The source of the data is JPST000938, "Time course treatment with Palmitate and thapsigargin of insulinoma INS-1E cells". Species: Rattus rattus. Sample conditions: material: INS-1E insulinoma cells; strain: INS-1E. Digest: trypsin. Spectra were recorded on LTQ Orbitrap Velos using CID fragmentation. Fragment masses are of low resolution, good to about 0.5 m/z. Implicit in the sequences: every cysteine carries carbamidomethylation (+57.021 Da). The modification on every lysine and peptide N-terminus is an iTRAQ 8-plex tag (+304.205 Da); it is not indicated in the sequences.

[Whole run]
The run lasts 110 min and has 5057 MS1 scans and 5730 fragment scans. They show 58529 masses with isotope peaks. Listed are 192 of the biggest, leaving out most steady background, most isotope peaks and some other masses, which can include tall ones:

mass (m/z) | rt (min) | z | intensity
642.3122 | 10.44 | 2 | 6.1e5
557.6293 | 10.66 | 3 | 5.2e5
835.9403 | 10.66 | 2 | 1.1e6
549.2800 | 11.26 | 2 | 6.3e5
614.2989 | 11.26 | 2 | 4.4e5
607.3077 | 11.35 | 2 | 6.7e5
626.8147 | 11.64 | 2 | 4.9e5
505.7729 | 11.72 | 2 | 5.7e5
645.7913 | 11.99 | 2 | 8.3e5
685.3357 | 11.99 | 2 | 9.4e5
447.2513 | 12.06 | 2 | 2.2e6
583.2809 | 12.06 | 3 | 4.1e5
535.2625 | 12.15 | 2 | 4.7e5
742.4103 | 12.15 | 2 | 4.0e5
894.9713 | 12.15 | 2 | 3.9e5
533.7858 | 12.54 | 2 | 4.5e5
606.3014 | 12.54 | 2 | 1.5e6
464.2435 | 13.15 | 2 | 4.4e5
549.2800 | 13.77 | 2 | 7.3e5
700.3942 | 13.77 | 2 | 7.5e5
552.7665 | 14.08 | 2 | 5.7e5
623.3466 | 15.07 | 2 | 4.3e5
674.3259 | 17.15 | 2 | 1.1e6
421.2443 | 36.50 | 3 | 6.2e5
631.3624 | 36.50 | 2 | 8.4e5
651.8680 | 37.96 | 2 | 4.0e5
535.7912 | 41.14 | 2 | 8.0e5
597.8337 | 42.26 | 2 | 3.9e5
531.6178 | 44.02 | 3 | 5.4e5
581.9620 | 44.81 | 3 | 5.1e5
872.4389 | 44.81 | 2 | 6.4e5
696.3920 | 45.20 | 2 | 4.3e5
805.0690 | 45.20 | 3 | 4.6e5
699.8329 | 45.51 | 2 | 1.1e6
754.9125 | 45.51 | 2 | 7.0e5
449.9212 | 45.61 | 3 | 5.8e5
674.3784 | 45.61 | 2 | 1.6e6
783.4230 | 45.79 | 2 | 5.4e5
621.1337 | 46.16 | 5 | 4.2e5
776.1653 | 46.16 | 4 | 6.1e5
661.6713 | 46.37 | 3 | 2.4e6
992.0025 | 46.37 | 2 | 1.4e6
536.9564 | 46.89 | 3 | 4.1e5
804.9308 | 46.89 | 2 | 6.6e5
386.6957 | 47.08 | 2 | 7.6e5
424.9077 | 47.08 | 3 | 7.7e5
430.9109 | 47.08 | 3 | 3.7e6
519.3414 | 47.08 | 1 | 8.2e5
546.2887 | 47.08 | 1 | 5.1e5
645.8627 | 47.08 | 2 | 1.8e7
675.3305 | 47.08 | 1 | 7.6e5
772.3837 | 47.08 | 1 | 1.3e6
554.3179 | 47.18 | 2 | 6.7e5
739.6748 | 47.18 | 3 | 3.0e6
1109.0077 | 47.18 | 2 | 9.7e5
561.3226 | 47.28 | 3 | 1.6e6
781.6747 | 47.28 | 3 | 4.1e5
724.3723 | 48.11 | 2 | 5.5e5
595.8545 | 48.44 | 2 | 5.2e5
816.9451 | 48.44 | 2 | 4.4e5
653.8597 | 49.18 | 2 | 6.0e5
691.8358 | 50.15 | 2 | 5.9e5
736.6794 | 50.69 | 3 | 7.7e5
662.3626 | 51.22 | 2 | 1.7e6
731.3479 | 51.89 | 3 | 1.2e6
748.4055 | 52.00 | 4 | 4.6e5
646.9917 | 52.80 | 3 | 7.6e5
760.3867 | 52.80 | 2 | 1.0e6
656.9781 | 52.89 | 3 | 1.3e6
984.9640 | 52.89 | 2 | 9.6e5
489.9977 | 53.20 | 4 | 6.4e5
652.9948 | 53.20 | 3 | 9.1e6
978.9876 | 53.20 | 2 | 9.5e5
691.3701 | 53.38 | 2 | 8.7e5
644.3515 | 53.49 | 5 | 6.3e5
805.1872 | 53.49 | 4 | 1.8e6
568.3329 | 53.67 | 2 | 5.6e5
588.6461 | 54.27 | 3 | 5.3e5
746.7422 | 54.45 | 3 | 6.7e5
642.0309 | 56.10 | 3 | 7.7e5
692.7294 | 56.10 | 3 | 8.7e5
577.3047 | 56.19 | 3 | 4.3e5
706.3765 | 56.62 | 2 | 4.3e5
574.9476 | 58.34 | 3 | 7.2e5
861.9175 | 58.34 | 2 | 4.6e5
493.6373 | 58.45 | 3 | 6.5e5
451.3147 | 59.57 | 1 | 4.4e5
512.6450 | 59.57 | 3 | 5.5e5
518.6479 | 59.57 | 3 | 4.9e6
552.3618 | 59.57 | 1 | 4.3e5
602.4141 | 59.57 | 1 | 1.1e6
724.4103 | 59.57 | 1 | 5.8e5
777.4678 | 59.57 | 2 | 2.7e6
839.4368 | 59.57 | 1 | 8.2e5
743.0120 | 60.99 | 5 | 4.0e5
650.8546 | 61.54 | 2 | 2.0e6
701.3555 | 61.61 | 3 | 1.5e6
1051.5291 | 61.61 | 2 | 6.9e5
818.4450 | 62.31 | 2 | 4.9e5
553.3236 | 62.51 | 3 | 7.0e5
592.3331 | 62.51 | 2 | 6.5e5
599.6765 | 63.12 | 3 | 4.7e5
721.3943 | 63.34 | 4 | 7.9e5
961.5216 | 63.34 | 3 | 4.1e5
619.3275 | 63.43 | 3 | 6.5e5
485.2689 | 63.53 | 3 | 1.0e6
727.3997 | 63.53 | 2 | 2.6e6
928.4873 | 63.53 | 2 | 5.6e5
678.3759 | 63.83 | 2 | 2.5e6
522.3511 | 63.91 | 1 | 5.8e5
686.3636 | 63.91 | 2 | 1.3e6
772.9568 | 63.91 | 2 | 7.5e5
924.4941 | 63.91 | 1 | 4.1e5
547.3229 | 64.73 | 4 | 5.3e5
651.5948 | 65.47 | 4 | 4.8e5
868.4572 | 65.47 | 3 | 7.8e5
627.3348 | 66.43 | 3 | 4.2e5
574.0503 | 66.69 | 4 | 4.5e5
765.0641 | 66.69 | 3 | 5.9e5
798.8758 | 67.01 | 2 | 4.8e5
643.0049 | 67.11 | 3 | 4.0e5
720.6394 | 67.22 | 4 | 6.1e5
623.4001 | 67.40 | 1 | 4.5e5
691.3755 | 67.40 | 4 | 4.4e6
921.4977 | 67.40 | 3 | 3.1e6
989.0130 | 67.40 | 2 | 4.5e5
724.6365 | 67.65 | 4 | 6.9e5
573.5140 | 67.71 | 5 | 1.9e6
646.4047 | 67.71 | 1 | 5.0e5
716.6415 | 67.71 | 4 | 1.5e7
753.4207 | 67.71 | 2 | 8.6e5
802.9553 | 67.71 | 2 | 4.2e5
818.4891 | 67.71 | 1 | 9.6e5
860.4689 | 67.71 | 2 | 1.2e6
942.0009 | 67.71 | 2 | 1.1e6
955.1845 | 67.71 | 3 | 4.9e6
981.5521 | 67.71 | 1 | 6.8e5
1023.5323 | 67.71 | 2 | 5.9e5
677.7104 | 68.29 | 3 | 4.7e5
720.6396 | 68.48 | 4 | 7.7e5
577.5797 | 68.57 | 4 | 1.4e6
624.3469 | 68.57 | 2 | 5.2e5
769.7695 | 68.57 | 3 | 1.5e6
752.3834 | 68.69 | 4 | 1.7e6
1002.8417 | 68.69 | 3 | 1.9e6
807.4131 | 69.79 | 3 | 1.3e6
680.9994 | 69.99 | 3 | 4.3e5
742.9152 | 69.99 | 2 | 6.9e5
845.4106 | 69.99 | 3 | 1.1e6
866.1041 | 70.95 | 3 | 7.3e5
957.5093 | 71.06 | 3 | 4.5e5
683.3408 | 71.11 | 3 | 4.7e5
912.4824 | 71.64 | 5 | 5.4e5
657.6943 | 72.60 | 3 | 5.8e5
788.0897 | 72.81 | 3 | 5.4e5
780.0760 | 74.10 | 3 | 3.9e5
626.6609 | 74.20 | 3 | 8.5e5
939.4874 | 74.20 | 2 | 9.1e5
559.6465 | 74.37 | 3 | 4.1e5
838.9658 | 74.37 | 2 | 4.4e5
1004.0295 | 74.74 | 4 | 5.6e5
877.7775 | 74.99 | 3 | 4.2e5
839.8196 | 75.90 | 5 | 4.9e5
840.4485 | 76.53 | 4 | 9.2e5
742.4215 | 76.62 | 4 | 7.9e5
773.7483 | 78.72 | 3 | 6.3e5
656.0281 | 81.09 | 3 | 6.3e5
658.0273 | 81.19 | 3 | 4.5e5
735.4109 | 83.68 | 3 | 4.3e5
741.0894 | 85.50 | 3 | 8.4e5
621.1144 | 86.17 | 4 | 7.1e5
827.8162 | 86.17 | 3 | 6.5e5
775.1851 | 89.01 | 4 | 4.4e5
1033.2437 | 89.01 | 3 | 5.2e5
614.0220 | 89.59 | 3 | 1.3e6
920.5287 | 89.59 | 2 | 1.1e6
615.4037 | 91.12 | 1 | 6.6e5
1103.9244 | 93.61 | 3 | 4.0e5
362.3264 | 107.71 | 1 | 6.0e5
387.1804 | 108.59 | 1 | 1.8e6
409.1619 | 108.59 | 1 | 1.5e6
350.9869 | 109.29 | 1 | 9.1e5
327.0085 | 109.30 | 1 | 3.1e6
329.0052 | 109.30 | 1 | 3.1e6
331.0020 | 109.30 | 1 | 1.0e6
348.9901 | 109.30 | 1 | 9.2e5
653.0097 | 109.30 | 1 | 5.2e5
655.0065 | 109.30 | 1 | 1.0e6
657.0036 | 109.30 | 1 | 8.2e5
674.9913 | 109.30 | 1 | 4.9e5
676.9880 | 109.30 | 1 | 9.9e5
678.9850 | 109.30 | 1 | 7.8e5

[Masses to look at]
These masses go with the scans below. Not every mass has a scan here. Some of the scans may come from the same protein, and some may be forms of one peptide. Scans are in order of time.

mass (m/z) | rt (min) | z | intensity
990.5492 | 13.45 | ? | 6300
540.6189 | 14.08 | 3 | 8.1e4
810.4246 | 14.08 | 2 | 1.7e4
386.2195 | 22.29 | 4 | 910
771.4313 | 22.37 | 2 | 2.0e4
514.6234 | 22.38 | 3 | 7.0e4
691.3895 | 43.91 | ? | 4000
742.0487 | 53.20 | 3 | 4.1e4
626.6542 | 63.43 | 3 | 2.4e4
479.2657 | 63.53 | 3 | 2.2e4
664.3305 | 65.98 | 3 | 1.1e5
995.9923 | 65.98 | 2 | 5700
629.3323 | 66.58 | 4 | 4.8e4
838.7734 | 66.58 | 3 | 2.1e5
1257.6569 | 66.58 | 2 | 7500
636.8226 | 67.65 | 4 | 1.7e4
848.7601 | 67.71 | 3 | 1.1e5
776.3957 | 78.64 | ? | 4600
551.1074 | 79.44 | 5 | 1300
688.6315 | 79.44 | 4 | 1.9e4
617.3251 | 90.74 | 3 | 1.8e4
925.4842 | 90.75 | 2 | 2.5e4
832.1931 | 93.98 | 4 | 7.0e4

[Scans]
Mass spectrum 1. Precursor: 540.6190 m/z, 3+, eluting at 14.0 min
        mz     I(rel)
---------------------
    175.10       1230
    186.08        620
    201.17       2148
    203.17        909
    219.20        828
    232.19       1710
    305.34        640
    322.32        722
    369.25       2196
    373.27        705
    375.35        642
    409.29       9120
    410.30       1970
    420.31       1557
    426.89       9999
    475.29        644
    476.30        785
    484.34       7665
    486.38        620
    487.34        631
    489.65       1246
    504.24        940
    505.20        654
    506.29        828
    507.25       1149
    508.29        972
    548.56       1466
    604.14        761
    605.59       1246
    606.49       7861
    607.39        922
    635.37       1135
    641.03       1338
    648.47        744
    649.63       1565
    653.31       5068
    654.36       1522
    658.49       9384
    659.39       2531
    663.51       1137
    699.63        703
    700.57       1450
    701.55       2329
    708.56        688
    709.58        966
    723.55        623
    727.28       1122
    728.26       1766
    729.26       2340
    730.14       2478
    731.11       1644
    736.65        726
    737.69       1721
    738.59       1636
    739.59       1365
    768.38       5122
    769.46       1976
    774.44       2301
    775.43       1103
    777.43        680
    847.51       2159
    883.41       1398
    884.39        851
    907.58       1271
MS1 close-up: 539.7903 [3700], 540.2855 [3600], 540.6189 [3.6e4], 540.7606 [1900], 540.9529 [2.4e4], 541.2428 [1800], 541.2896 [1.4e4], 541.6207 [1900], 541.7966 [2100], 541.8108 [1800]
Proposed peptides:
1) KDDEDSFR, very strong, 99%
Protein: 5'-3' exoribonuclease (Xrn2, A6K799, Rattus norvegicus)
Annotation:
b2(2+)	426.89
y3	409.29
b5(2+)	606.49
b3(2+)	484.34
y6	768.38
y5	653.31
b1(2+)	369.25
y6 isotope	769.46
y3 isotope	410.30
b1	737.69
y5 isotope	654.36
y7	883.41
b6-H2O(2+)	641.03
y1	175.10
a1	709.58
y7 isotope	884.39
y2	322.32
y2-NH3	305.34
b7(2+)	723.55

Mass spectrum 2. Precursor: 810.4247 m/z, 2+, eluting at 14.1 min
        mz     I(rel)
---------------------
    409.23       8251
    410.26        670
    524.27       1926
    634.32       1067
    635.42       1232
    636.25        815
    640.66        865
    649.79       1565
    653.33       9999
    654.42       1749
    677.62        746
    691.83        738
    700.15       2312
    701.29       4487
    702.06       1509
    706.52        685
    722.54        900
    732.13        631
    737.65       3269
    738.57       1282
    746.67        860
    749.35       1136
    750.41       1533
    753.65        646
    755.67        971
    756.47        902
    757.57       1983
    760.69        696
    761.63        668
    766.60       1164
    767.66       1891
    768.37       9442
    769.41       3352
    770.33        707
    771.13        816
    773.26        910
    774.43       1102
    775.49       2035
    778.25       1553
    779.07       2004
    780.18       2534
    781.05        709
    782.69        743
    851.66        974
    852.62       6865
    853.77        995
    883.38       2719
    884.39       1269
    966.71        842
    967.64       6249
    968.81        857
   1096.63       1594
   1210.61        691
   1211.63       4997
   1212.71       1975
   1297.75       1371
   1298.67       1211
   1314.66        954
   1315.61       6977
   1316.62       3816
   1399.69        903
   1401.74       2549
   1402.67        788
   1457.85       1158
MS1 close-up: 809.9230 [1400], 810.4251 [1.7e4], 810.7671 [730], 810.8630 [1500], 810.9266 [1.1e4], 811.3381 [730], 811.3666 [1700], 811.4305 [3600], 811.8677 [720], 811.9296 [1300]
Same neutral mass as scan 1, in a different charge state and at about the same time. Shared peaks include scan 1's b1, y3, y5, y6 and y7.
Proposed peptides:
1) KDDEDSFR, very strong, 99%
Protein: 5'-3' exoribonuclease (Xrn2, A6K799, Rattus norvegicus)
Annotation:
y5	653.33
y6	768.37
y3	409.23
b2	852.62
b3	967.64
b5	1211.63
y6 isotope	769.41
b1	737.65
y7	883.38
b5 isotope	1212.71
y4	524.27
y5 isotope	654.42
b4	1096.63
b1 isotope	738.57
y7 isotope	884.39
b2 isotope	853.77
b3 isotope	968.81
y3 isotope	410.26

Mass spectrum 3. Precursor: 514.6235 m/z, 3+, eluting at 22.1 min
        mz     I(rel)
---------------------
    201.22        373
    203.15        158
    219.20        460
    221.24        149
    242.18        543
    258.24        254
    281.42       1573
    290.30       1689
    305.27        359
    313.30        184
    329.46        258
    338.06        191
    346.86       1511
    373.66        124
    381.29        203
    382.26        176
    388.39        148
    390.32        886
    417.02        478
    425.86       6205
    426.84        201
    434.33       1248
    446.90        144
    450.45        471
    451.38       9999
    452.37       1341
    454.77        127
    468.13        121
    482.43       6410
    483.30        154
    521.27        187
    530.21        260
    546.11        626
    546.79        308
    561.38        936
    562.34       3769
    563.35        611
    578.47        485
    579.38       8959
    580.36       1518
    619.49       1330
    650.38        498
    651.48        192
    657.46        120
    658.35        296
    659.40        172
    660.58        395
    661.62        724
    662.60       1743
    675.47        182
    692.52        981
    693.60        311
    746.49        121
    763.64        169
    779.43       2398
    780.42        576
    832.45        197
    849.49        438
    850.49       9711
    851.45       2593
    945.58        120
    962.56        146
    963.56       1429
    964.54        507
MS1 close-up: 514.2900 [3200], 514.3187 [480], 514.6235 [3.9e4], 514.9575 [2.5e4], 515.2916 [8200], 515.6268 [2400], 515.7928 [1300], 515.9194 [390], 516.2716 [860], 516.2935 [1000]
Proposed peptides:
1) ESEEALQK, very strong, 99%
Protein: Ribosome-binding protein 1 (Rrbp1, F1M853, Rattus norvegicus)
Annotation:
y1	451.38
b5	850.49
y2	579.38
b6(2+)	482.43
b5(2+)	425.86
b5 isotope	851.45
b4	779.43
y2(2+)	290.30
y2 isotope	580.36
y3(2+)	346.86
b6	963.56
y1 isotope	452.37
b1	434.33
y3	692.52
y2-H2O	561.38
b4(2+)	390.32
b4 isotope	780.42
b6 isotope	964.54
b3	650.38
y3 isotope	693.60
b4-H2O(2+)	381.29
b3 isotope	651.48

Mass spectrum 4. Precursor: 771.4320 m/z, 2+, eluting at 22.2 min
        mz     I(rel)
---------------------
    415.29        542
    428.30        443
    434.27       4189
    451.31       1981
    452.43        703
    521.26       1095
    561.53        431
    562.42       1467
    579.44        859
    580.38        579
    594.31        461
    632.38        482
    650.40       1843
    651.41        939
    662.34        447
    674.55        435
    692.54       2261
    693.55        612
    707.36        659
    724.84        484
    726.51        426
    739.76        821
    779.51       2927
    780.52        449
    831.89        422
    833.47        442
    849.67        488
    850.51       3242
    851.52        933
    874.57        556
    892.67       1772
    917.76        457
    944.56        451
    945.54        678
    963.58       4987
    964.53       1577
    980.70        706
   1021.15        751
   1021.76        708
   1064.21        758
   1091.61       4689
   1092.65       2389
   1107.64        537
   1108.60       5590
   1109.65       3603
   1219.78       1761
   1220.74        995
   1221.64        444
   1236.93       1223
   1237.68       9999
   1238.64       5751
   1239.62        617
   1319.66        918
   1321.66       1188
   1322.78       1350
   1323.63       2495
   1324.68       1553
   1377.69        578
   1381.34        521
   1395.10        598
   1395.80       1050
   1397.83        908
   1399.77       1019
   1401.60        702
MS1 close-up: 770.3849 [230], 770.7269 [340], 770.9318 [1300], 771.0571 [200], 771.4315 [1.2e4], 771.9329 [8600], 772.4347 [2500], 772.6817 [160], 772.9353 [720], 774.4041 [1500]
The same neutral mass as scan 3, in a different charge state and at about the same time. Recurring here: that scan's b1, b3, b4, b5, b6, y1, y2 and y3.
Proposed peptides:
1) ESEEALQK, very strong, 99%
Protein: Ribosome-binding protein 1 (Rrbp1, F1M853, Rattus norvegicus)
Annotation:
y7	1108.60
b6	963.58
b7	1091.61
b1	434.27
y7 isotope	1109.65
b5	850.51
b4	779.51
b7 isotope	1092.65
y3	692.54
y1	451.31
b3	650.40
y5	892.67
b6 isotope	964.53
y2-NH3	562.42
b2	521.26
b3 isotope	651.41
b5 isotope	851.52
y2	579.44
y6	1021.76
y1 isotope	452.43
b6-H2O	945.54
y3 isotope	693.55
y5-H2O	874.57
b3-H2O	632.38
b4 isotope	780.52
y3-H2O	674.55
y2-H2O	561.53

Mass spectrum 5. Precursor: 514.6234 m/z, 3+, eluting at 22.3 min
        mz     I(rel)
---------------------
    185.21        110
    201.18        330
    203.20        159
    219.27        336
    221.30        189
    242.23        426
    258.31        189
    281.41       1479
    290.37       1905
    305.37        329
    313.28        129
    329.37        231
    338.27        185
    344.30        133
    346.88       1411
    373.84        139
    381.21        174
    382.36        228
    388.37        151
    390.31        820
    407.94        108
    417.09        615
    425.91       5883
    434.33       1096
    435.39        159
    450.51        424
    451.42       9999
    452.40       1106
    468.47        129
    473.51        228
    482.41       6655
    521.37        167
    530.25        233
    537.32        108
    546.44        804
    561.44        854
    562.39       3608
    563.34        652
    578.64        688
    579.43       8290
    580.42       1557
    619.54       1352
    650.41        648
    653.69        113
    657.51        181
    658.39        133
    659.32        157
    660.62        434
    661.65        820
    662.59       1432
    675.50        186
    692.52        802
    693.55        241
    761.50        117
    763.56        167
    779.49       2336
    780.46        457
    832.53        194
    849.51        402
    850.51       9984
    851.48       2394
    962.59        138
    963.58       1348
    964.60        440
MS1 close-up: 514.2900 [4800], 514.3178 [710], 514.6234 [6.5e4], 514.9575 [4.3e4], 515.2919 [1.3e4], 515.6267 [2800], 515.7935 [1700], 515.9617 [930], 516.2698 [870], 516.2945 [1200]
Same precursor as scan 3 and at about the same time. Shared peaks include that scan's b5(2+), b6, b6(2+), y1, y2, y2(2+), y3 and y3(2+).
Proposed peptides:
1) ESEEALQK, very strong, 99%
Protein: Ribosome-binding protein 1 (Rrbp1, F1M853, Rattus norvegicus)
Annotation:
y1	451.42
b5	850.51
y2	579.43
b6(2+)	482.41
b5(2+)	425.91
y2-NH3	562.39
b5 isotope	851.48
b4	779.49
y2(2+)	290.37
y2 isotope	580.42
y3(2+)	346.88
b6	963.58
y1 isotope	452.40
b1	434.33
y2-H2O	561.44
b4(2+)	390.31
y3	692.52
y2-NH3 isotope	563.34
b3	650.41
b4 isotope	780.46
b6 isotope	964.60
y3 isotope	693.55
b6-H2O(2+)	473.51
y4(2+)	382.36
y4	763.56
b1 isotope	435.39

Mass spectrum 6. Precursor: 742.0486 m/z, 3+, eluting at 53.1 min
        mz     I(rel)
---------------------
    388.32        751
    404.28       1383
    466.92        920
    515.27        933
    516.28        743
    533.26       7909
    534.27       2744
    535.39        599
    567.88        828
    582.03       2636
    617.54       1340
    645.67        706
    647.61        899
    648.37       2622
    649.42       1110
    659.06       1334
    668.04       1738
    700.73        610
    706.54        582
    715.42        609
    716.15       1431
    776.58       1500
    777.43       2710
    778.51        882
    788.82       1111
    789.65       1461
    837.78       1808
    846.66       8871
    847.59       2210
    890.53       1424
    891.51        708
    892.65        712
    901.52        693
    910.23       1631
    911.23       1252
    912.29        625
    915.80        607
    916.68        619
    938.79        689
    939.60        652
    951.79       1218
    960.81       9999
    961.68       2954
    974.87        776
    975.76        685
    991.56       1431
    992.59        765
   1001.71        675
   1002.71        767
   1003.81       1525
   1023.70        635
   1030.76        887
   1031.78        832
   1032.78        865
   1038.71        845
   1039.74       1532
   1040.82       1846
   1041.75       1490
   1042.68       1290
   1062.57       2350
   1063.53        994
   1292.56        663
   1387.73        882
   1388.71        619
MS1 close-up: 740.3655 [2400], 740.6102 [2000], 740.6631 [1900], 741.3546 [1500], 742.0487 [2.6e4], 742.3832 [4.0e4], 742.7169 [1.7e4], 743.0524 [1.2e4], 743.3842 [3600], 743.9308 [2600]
Proposed peptides:
1) TQLERTEATLEDEQTR, very strong, 99%
Protein: Ribosome-binding protein 1 (Rrbp1, F1M853, Rattus norvegicus)
Annotation:
b12(2+)	846.66
y4	533.26
y4 isotope	534.27
y6	777.43
b7(2+)	582.03
y5	648.37
y9	1062.57
b9(2+)	668.04
y15(2+)	910.23
b4	776.58
y13(2+)	789.65
y8	991.56
y7	890.53
y3	404.28
b8(2+)	617.54
b9-H2O(2+)	659.06
y5 isotope	649.42
y9 isotope	1063.53
y4-H2O	515.27
b5(2+)	466.92
y6 isotope	778.51
y8 isotope	992.59
y7 isotope	891.51
y11	1292.56
b10-H2O(2+)	715.42

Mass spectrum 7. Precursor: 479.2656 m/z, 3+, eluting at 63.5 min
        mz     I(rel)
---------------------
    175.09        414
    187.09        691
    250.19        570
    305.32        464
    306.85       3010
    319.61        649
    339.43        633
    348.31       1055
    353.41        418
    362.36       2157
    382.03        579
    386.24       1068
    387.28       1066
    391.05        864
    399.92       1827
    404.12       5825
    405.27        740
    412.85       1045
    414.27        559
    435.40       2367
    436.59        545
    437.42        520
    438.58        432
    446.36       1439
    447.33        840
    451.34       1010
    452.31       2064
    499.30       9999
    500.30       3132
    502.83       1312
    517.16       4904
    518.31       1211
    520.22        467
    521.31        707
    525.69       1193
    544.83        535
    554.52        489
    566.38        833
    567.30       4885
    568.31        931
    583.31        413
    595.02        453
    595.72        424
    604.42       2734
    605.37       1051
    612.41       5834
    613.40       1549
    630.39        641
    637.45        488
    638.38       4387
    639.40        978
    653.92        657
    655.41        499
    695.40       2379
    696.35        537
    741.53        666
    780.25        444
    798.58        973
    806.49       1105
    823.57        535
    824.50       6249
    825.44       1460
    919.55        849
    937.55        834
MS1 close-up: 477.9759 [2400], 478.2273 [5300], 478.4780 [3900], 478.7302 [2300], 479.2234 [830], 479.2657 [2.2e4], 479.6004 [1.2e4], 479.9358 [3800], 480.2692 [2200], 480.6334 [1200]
Proposed peptides:
1) FDAGELIT[-18.0106]QR, very weak, 30%
2) FDAGE[-18.0106]LITQR, very weak, 10%
3) anything else, weak, 60%
The peaks do not settle the modification site.
Protein: Prohibitin 1 (Phb1, P67779, Rattus norvegicus), if the peptide is right
Annotation (best match):
y4	499.30
b5	824.50
y5	612.41
b2 or b8(2+)	567.30
b3	638.38
y4 isotope	500.30
y5(2+)	306.85
b4	695.40
y8(2+)	435.40
y6-H2O(2+)	362.36
b1	452.31
y7(2+)	399.92
y5 isotope	613.40
b5 isotope	825.44
b7(2+)	525.69
y3	386.24
b5(2+)	412.85
b3 isotope	639.40
y7	798.58
b6-H2O	919.55
b6	937.55
y6	741.53
y4(2+)	250.19
b4 isotope	696.35
y1	175.09

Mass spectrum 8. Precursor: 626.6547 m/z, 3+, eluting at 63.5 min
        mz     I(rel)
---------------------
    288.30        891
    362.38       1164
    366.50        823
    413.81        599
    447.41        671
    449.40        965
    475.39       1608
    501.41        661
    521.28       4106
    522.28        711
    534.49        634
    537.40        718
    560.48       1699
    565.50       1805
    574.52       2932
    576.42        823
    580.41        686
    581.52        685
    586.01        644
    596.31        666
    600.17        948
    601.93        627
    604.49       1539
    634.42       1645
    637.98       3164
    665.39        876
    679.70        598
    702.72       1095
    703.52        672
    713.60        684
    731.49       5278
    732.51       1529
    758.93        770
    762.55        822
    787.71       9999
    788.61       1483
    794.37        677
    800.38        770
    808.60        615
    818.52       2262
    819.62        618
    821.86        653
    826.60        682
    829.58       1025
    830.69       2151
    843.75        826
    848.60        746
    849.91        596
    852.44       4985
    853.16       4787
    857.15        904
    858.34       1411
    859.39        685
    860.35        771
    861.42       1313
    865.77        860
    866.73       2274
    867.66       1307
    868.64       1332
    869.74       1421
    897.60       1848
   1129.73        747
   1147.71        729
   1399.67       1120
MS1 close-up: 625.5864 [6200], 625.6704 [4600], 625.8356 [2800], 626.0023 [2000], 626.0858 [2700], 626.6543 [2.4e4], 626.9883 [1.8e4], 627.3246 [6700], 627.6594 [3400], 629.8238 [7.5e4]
Proposed peptides: none found

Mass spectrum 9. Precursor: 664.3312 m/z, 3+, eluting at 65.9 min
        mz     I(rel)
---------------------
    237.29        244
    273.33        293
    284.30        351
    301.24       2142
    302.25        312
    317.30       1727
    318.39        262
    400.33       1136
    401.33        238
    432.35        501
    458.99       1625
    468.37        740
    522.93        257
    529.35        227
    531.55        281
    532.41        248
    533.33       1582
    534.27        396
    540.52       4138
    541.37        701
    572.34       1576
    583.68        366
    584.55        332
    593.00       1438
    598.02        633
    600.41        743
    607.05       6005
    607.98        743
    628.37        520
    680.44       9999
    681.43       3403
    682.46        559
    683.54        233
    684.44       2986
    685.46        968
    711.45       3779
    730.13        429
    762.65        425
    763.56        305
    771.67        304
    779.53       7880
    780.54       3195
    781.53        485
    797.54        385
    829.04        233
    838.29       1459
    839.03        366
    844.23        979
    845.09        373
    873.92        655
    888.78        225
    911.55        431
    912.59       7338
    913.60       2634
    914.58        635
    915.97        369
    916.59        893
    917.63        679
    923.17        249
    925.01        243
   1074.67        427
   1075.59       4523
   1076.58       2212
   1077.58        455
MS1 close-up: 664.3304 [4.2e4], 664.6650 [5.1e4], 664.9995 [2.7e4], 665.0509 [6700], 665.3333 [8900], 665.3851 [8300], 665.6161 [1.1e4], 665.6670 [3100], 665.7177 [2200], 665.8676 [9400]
Proposed peptides:
1) YTDIDYHVFTDAAR, very strong, 99%
Protein: GPI alpha-1,4-mannosyltransferase I, catalytic subunit (Pigm, Q9EQY6, Rattus norvegicus)
Annotation:
y6	680.44
y7	779.53
b5	912.59
b7(2+)	607.05
b6	1075.59
y9(2+)	540.52
y6 isotope	681.43
b3	684.44
b5 isotope	913.60
b6 isotope	1076.58
y3	317.30
y8(2+)	458.99
y5	533.33
b11(2+)	838.29
b3 isotope	685.46
y8	916.59
b1	468.37
y4	432.35
b9(2+)	730.13
y13(2+)	762.65
y5 isotope	534.27
b4	797.54

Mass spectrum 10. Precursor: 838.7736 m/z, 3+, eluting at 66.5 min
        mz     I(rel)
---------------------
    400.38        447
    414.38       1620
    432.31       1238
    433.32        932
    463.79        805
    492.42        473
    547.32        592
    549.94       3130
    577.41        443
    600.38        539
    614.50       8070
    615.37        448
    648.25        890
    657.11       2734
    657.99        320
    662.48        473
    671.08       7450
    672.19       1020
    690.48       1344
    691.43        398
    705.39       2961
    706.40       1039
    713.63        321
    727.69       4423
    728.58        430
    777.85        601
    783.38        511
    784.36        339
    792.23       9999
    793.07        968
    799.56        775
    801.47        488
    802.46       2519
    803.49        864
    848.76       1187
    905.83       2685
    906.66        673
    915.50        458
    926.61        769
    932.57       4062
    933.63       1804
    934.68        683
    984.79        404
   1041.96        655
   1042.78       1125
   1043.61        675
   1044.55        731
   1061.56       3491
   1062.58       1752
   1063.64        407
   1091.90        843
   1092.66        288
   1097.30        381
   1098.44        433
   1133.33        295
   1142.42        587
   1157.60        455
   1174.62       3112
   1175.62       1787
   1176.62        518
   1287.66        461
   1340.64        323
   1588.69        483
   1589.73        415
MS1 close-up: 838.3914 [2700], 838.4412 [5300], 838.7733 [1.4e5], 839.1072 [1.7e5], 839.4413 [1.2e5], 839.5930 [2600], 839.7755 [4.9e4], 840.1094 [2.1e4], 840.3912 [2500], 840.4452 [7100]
Proposed peptides:
1) QGSLHVGDEILEINGTDVTGR, very strong, 99%
Protein: 55 kDa erythrocyte membrane protein (Mpp1, Q6F6B2, Rattus norvegicus)
Annotation:
b12(2+)	792.23
b9(2+)	614.50
b10(2+)	671.08
b11(2+)	727.69
y9	932.57
y10	1061.56
b8(2+)	549.94
y11	1174.62
y7	705.39
b14(2+)	905.83
y8-NH3	802.46
y9 isotope	933.63
y11 isotope	1175.62
y10 isotope	1062.58
b5(2+) or y4-H2O	414.38
b4	690.48
y4	432.31
b13(2+)	848.76
y7 isotope	706.40
y6	648.25
y8-NH3 isotope	803.49
b18(2+)	1091.90
b6(2+)	463.79
a5	799.56
b6	926.61
y10-NH3	1044.55
y5	547.32
b19(2+)	1142.42
y8-H2O	801.47
y15	1588.69
b7(2+)	492.42
y12	1287.66
y9-NH3	915.50
y11-NH3	1157.60
b3	577.41
y15 isotope	1589.73
b16(2+)	984.79
b4 isotope	691.43
b10	1340.64

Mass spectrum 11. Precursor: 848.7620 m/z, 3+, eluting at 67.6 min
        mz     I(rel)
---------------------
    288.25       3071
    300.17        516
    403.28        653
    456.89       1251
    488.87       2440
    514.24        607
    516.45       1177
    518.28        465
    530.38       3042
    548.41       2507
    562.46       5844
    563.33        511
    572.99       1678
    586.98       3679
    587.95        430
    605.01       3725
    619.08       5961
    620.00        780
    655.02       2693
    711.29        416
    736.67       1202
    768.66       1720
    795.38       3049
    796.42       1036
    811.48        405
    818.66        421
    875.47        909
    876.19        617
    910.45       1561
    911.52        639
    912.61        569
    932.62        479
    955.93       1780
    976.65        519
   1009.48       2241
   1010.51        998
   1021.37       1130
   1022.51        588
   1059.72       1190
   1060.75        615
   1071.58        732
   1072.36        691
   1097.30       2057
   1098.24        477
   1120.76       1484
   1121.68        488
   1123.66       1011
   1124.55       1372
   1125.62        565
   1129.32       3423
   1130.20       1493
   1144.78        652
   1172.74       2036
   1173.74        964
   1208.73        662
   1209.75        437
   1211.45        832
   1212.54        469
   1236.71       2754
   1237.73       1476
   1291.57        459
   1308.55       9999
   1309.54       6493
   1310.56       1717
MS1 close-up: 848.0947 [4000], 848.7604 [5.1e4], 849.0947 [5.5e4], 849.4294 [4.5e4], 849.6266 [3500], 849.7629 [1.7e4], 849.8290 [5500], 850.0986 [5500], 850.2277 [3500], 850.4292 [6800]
Proposed peptides:
1) GRPITM[+15.9949]FIPSDVDNYDDIR, very strong, 99%
Protein: Echinoderm microtubule-associated protein-like 4 (Eml4, A0A0G2K2Z0, Rattus norvegicus)
Annotation:
y11	1308.55
y11 isotope	1309.54
b8(2+)	619.08
b7(2+)	562.46
b17(2+)	1129.32
y2	288.25
y6	795.38
b8	1236.71
y11(2+)	655.02
b6(2+)	488.87
y8	1009.48
b11(2+)	768.66
y7	910.45
b8 isotope	1237.73
y9	1124.55
y6 isotope	796.42
b7	1123.66
y8 isotope	1010.51
b13(2+)	875.47
y10	1211.45
b16(2+)	1071.58
a8	1208.73
y3	403.28
y7 isotope	911.52
y9 isotope	1125.62
b6	976.65
b14(2+)	932.62
y10 isotope	1212.54
y11-NH3	1291.57
b5-H2O	811.48

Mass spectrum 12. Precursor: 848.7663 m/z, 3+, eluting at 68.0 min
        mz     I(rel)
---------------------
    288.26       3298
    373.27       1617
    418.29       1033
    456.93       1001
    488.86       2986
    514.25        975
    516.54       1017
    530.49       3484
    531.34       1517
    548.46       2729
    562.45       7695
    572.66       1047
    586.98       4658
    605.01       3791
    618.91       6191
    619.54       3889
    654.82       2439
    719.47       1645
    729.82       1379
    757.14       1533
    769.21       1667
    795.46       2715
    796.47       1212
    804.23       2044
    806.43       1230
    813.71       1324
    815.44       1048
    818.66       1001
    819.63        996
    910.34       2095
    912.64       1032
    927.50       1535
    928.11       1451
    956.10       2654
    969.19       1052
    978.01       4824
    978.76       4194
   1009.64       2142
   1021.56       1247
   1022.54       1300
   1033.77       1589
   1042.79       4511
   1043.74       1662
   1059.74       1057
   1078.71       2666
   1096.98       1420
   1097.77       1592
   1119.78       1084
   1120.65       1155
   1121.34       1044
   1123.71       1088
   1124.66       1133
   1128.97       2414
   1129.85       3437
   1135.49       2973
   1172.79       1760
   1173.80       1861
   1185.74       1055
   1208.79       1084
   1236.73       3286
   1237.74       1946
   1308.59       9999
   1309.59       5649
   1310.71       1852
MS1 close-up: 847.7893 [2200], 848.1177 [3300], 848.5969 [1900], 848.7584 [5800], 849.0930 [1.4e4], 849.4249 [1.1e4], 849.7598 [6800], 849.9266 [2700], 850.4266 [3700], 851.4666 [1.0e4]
The same precursor as scan 11 and at about the same time. Shared peaks include scan 11's b17(2+), y2, y6, y7, y8, y9, y11 and y11(2+).
Proposed peptides:
1) GRPITM[+15.9949]FIPSDVDNYDDIR, strong, 90%
Protein: Echinoderm microtubule-associated protein-like 4 (Eml4, A0A0G2K2Z0, Rattus norvegicus)
Annotation:
y11	1308.59
b7(2+)	562.45
b8(2+)	618.91
y11 isotope	1309.59
y2	288.26
b8	1236.73
b6(2+)	488.86
y6	795.46
y11(2+)	654.82
b17(2+)	1128.97
y8	1009.64
y7	910.34
b8 isotope	1237.74
y6 isotope	796.47
y9	1124.66
b7	1123.71
a8	1208.79
b18(2+)	1185.74

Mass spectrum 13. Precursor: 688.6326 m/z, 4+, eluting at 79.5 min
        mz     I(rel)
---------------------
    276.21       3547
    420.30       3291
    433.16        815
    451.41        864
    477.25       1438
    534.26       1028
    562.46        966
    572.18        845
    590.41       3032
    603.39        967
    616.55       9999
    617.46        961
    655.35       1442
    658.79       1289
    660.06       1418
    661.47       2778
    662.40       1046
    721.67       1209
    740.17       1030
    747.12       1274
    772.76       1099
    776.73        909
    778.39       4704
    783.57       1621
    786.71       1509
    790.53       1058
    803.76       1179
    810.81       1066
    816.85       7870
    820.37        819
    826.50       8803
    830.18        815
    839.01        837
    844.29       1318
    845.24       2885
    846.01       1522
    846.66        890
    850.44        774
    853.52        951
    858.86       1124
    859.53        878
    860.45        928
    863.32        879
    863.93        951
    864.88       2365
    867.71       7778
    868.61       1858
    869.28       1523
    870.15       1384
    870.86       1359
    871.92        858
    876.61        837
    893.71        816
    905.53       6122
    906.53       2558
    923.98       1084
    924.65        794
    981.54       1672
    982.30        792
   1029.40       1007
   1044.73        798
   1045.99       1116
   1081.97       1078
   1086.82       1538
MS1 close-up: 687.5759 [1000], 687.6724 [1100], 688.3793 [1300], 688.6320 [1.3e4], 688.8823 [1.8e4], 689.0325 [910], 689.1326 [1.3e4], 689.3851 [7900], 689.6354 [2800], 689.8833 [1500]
Proposed peptides:
1) DGLAEDLGALKQRLEEETR, very strong, 99%
Protein: Peripherin (Prph, P21807, Rattus norvegicus)
Annotation:
y13(3+)	616.55
b17(3+)	826.50
y12(2+)	867.71
b6	905.53
y18(3+)	778.39
y2	276.21
b1	420.30
b3	590.41
b4	661.47
b6 isotope	906.53
y14(2+)	981.54
b2	477.25
y9(2+)	747.12
y10(2+)	803.76
y16(2+)	1081.97
b5	790.53
b4 isotope	662.40
y4	534.26
a3	562.46
b11(2+)	846.66
y11(2+)	839.01

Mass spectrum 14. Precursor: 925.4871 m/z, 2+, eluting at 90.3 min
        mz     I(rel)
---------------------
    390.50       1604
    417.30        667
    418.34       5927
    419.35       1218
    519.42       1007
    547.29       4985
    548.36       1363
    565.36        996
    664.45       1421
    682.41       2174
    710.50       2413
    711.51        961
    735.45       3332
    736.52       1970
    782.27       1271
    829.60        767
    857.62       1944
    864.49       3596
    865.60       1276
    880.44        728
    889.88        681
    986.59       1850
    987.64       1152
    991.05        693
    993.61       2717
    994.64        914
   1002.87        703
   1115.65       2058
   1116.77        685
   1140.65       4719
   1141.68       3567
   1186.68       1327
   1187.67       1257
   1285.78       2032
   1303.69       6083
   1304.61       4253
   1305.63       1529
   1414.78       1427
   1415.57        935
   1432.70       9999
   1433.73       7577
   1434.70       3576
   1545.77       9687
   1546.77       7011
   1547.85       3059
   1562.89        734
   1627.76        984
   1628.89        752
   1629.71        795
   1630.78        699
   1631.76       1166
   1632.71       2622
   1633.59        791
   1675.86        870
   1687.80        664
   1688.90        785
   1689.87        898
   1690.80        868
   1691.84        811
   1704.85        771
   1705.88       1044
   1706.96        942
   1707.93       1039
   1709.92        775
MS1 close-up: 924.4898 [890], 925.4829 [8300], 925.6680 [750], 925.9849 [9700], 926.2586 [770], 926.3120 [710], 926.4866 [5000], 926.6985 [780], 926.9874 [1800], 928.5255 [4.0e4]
Proposed peptides:
1) IEYFEEAVNYLR, very strong, 99%
Protein: Acyl-coenzyme A thioesterase 2, mitochondrial (Acot2, O55171, Rattus norvegicus) (or a close relative)
Annotation:
y11	1432.70
b10-NH3	1545.77
y11 isotope	1433.73
b10-NH3 isotope	1546.77
y10	1303.69
b1	418.34
b2 or y4-H2O	547.29
y9	1140.65
y10 isotope	1304.61
y7	864.49
y9 isotope	1141.68
y6	735.45
y8	993.61
b3	710.50
a3	682.41
b6	1115.65
b8	1285.78
y6 isotope	736.52
b4	857.62
b5	986.59
a1	390.50
y11-H2O	1414.78
y5	664.45
b7	1186.68
y7 isotope	865.60
b7 isotope	1187.67
b1 isotope	419.35
b5 isotope	987.64
a2	519.42
y4	565.36
b3 isotope	711.51
y8 isotope	994.64
b11	1675.86
a4	829.60
b10	1562.89
b6 isotope	1116.77

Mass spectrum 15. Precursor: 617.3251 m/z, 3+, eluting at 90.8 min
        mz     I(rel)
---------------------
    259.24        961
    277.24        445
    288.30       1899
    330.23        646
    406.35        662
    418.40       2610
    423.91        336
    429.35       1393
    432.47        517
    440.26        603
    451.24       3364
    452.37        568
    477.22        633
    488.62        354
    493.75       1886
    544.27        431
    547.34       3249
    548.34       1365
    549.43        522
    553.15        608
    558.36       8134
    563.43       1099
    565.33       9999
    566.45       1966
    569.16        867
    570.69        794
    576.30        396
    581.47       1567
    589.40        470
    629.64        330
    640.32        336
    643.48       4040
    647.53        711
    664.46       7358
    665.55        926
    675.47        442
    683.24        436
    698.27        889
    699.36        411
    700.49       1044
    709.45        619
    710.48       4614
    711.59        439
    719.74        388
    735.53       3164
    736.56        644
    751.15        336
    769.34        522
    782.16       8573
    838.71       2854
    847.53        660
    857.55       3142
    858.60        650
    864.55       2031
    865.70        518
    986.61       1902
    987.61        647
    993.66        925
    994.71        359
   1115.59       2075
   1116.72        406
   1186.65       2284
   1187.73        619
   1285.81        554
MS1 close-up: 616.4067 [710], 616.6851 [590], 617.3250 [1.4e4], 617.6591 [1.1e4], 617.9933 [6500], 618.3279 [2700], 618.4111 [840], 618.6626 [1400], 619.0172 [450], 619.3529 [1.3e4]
The same neutral mass as scan 14, at another charge. Shared peaks include that scan's b6, b7, b8, y4, y5, y6, y7 and y8.
Proposed peptides:
1) IEYFEEAVNYLR, very strong, 99%
Protein: Acyl-coenzyme A thioesterase 2, mitochondrial (Acot2, O55171, Rattus norvegicus) (or a close relative)
Annotation:
y4	565.33
b10(2+)	782.16
b6(2+)	558.36
y5	664.46
b3	710.48
b8(2+)	643.48
y3	451.24
b2 or y4-H2O	547.34
y6	735.53
b4	857.55
b11(2+)	838.71
b1	418.40
b7	1186.65
b6	1115.59
y7	864.55
y4 isotope	566.45
b5	986.61
y2	288.30
b5(2+)	493.75
b4(2+)	429.35
b9(2+)	700.49
y5 isotope	665.55
y8	993.66
y7-NH3	847.53
b4 isotope	858.60
b5 isotope	987.61
y6 isotope	736.56
b7 isotope	1187.73
y3 isotope	452.37
b8	1285.81
y7 isotope	865.70
b3 isotope	711.59
b6 isotope	1116.72
y8 isotope	994.71
y7-H2O(2+)	423.91

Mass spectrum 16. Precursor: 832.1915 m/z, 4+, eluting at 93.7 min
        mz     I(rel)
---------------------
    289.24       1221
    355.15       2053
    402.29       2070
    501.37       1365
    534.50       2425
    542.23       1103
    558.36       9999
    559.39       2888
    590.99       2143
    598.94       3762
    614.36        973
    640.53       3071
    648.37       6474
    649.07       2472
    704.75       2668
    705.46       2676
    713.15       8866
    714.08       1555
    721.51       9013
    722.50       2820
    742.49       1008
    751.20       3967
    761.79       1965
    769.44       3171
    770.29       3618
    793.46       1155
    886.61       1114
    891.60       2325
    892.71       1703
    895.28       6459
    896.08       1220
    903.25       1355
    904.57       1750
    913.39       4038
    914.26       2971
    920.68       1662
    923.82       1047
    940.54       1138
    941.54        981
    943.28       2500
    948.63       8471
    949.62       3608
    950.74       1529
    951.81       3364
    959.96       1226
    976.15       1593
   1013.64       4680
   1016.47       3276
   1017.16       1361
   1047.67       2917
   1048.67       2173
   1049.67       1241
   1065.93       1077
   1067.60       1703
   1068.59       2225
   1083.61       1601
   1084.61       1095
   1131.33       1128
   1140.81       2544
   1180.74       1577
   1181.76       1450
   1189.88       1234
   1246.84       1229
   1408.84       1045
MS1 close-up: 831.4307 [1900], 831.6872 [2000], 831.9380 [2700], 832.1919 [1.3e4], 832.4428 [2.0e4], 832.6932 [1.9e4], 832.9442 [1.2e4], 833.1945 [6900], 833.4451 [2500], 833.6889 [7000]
Proposed peptides:
1) LM[+15.9949]EP[+15.9949]IYLVEIQCPEQVVGGIYGVLNR, weak, 55%
2) anything else, weak, 45%
Protein: Elongation factor 2 (Eef2, P05197, Rattus norvegicus), if the peptide is right
Annotation:
y5	558.36
y6	721.51
b9(2+)	713.15
y9	948.63
y16(2+)	895.28
y14(2+)	751.20
b7(2+)	598.94
y9 isotope	949.62
y17(2+)	951.81
y18(2+)	1016.47
y10	1047.67
y5 isotope	559.39
y6 isotope	722.50
y8	891.60
y10 isotope	1048.67
y3	402.29
y8 isotope	892.71
b5	920.68
b6	1083.61
b17-H2O(2+)	1180.74
y4	501.37
b17(2+)	1189.88
b19(2+)	1246.84
y2	289.24
b16-H2O(2+)	1131.33
b6 isotope	1084.61
y19(2+)	1065.93

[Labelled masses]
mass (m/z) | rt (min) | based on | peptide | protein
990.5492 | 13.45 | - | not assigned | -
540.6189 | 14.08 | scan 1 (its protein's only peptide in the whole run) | KDDEDSFR | Xrn2 (rests on one peptide)
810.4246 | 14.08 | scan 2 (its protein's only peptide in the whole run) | KDDEDSFR | Xrn2 (rests on one peptide)
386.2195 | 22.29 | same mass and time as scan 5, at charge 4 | ESEEALQK | Rrbp1
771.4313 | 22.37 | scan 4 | ESEEALQK | Rrbp1
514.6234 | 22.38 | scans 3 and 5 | ESEEALQK | Rrbp1
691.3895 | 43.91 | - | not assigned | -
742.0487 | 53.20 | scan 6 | TQLERTEATLEDEQTR | Rrbp1
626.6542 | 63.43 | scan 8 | not assigned | -
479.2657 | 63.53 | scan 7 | FDAGELIT[-18.0106]QR (only a guess) | Phb1, if the peptide is right
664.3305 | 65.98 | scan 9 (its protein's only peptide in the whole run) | YTDIDYHVFTDAAR | Pigm (rests on one peptide)
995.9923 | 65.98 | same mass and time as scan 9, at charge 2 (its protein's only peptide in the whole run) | YTDIDYHVFTDAAR | Pigm (rests on one peptide)
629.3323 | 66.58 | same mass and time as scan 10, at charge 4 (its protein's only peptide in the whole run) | QGSLHVGDEILEINGTDVTGR | Mpp1 (rests on one peptide)
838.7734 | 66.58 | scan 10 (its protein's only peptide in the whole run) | QGSLHVGDEILEINGTDVTGR | Mpp1 (rests on one peptide)
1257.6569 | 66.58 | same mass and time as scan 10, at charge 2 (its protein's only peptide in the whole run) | QGSLHVGDEILEINGTDVTGR | Mpp1 (rests on one peptide)
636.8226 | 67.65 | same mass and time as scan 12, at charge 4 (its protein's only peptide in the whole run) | GRPITM[+15.9949]FIPSDVDNYDDIR | Eml4 (rests on one peptide)
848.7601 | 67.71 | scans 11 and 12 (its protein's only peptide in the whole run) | GRPITM[+15.9949]FIPSDVDNYDDIR | Eml4 (rests on one peptide)
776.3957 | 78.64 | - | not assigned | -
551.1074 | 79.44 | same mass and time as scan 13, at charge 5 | DGLAEDLGALKQRLEEETR | Prph
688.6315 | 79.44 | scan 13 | DGLAEDLGALKQRLEEETR | Prph
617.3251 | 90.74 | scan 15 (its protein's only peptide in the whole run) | IEYFEEAVNYLR | Acot2 (or a close relative) (rests on one peptide)
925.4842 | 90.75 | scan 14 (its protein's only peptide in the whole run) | IEYFEEAVNYLR | Acot2 (or a close relative) (rests on one peptide)
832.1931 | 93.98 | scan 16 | LM[+15.9949]EP[+15.9949]IYLVEIQCPEQVVGGIYGVLNR (uncertain) | Eef2, if the peptide is right

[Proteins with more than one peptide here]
- Scans 3, 4, 5 and 6: 2 peptides of Ribosome-binding protein 1 (Rrbp1, F1M853, Rattus norvegicus). These scans cover residues 925-932 and 1335-1350 of its 1453 residues.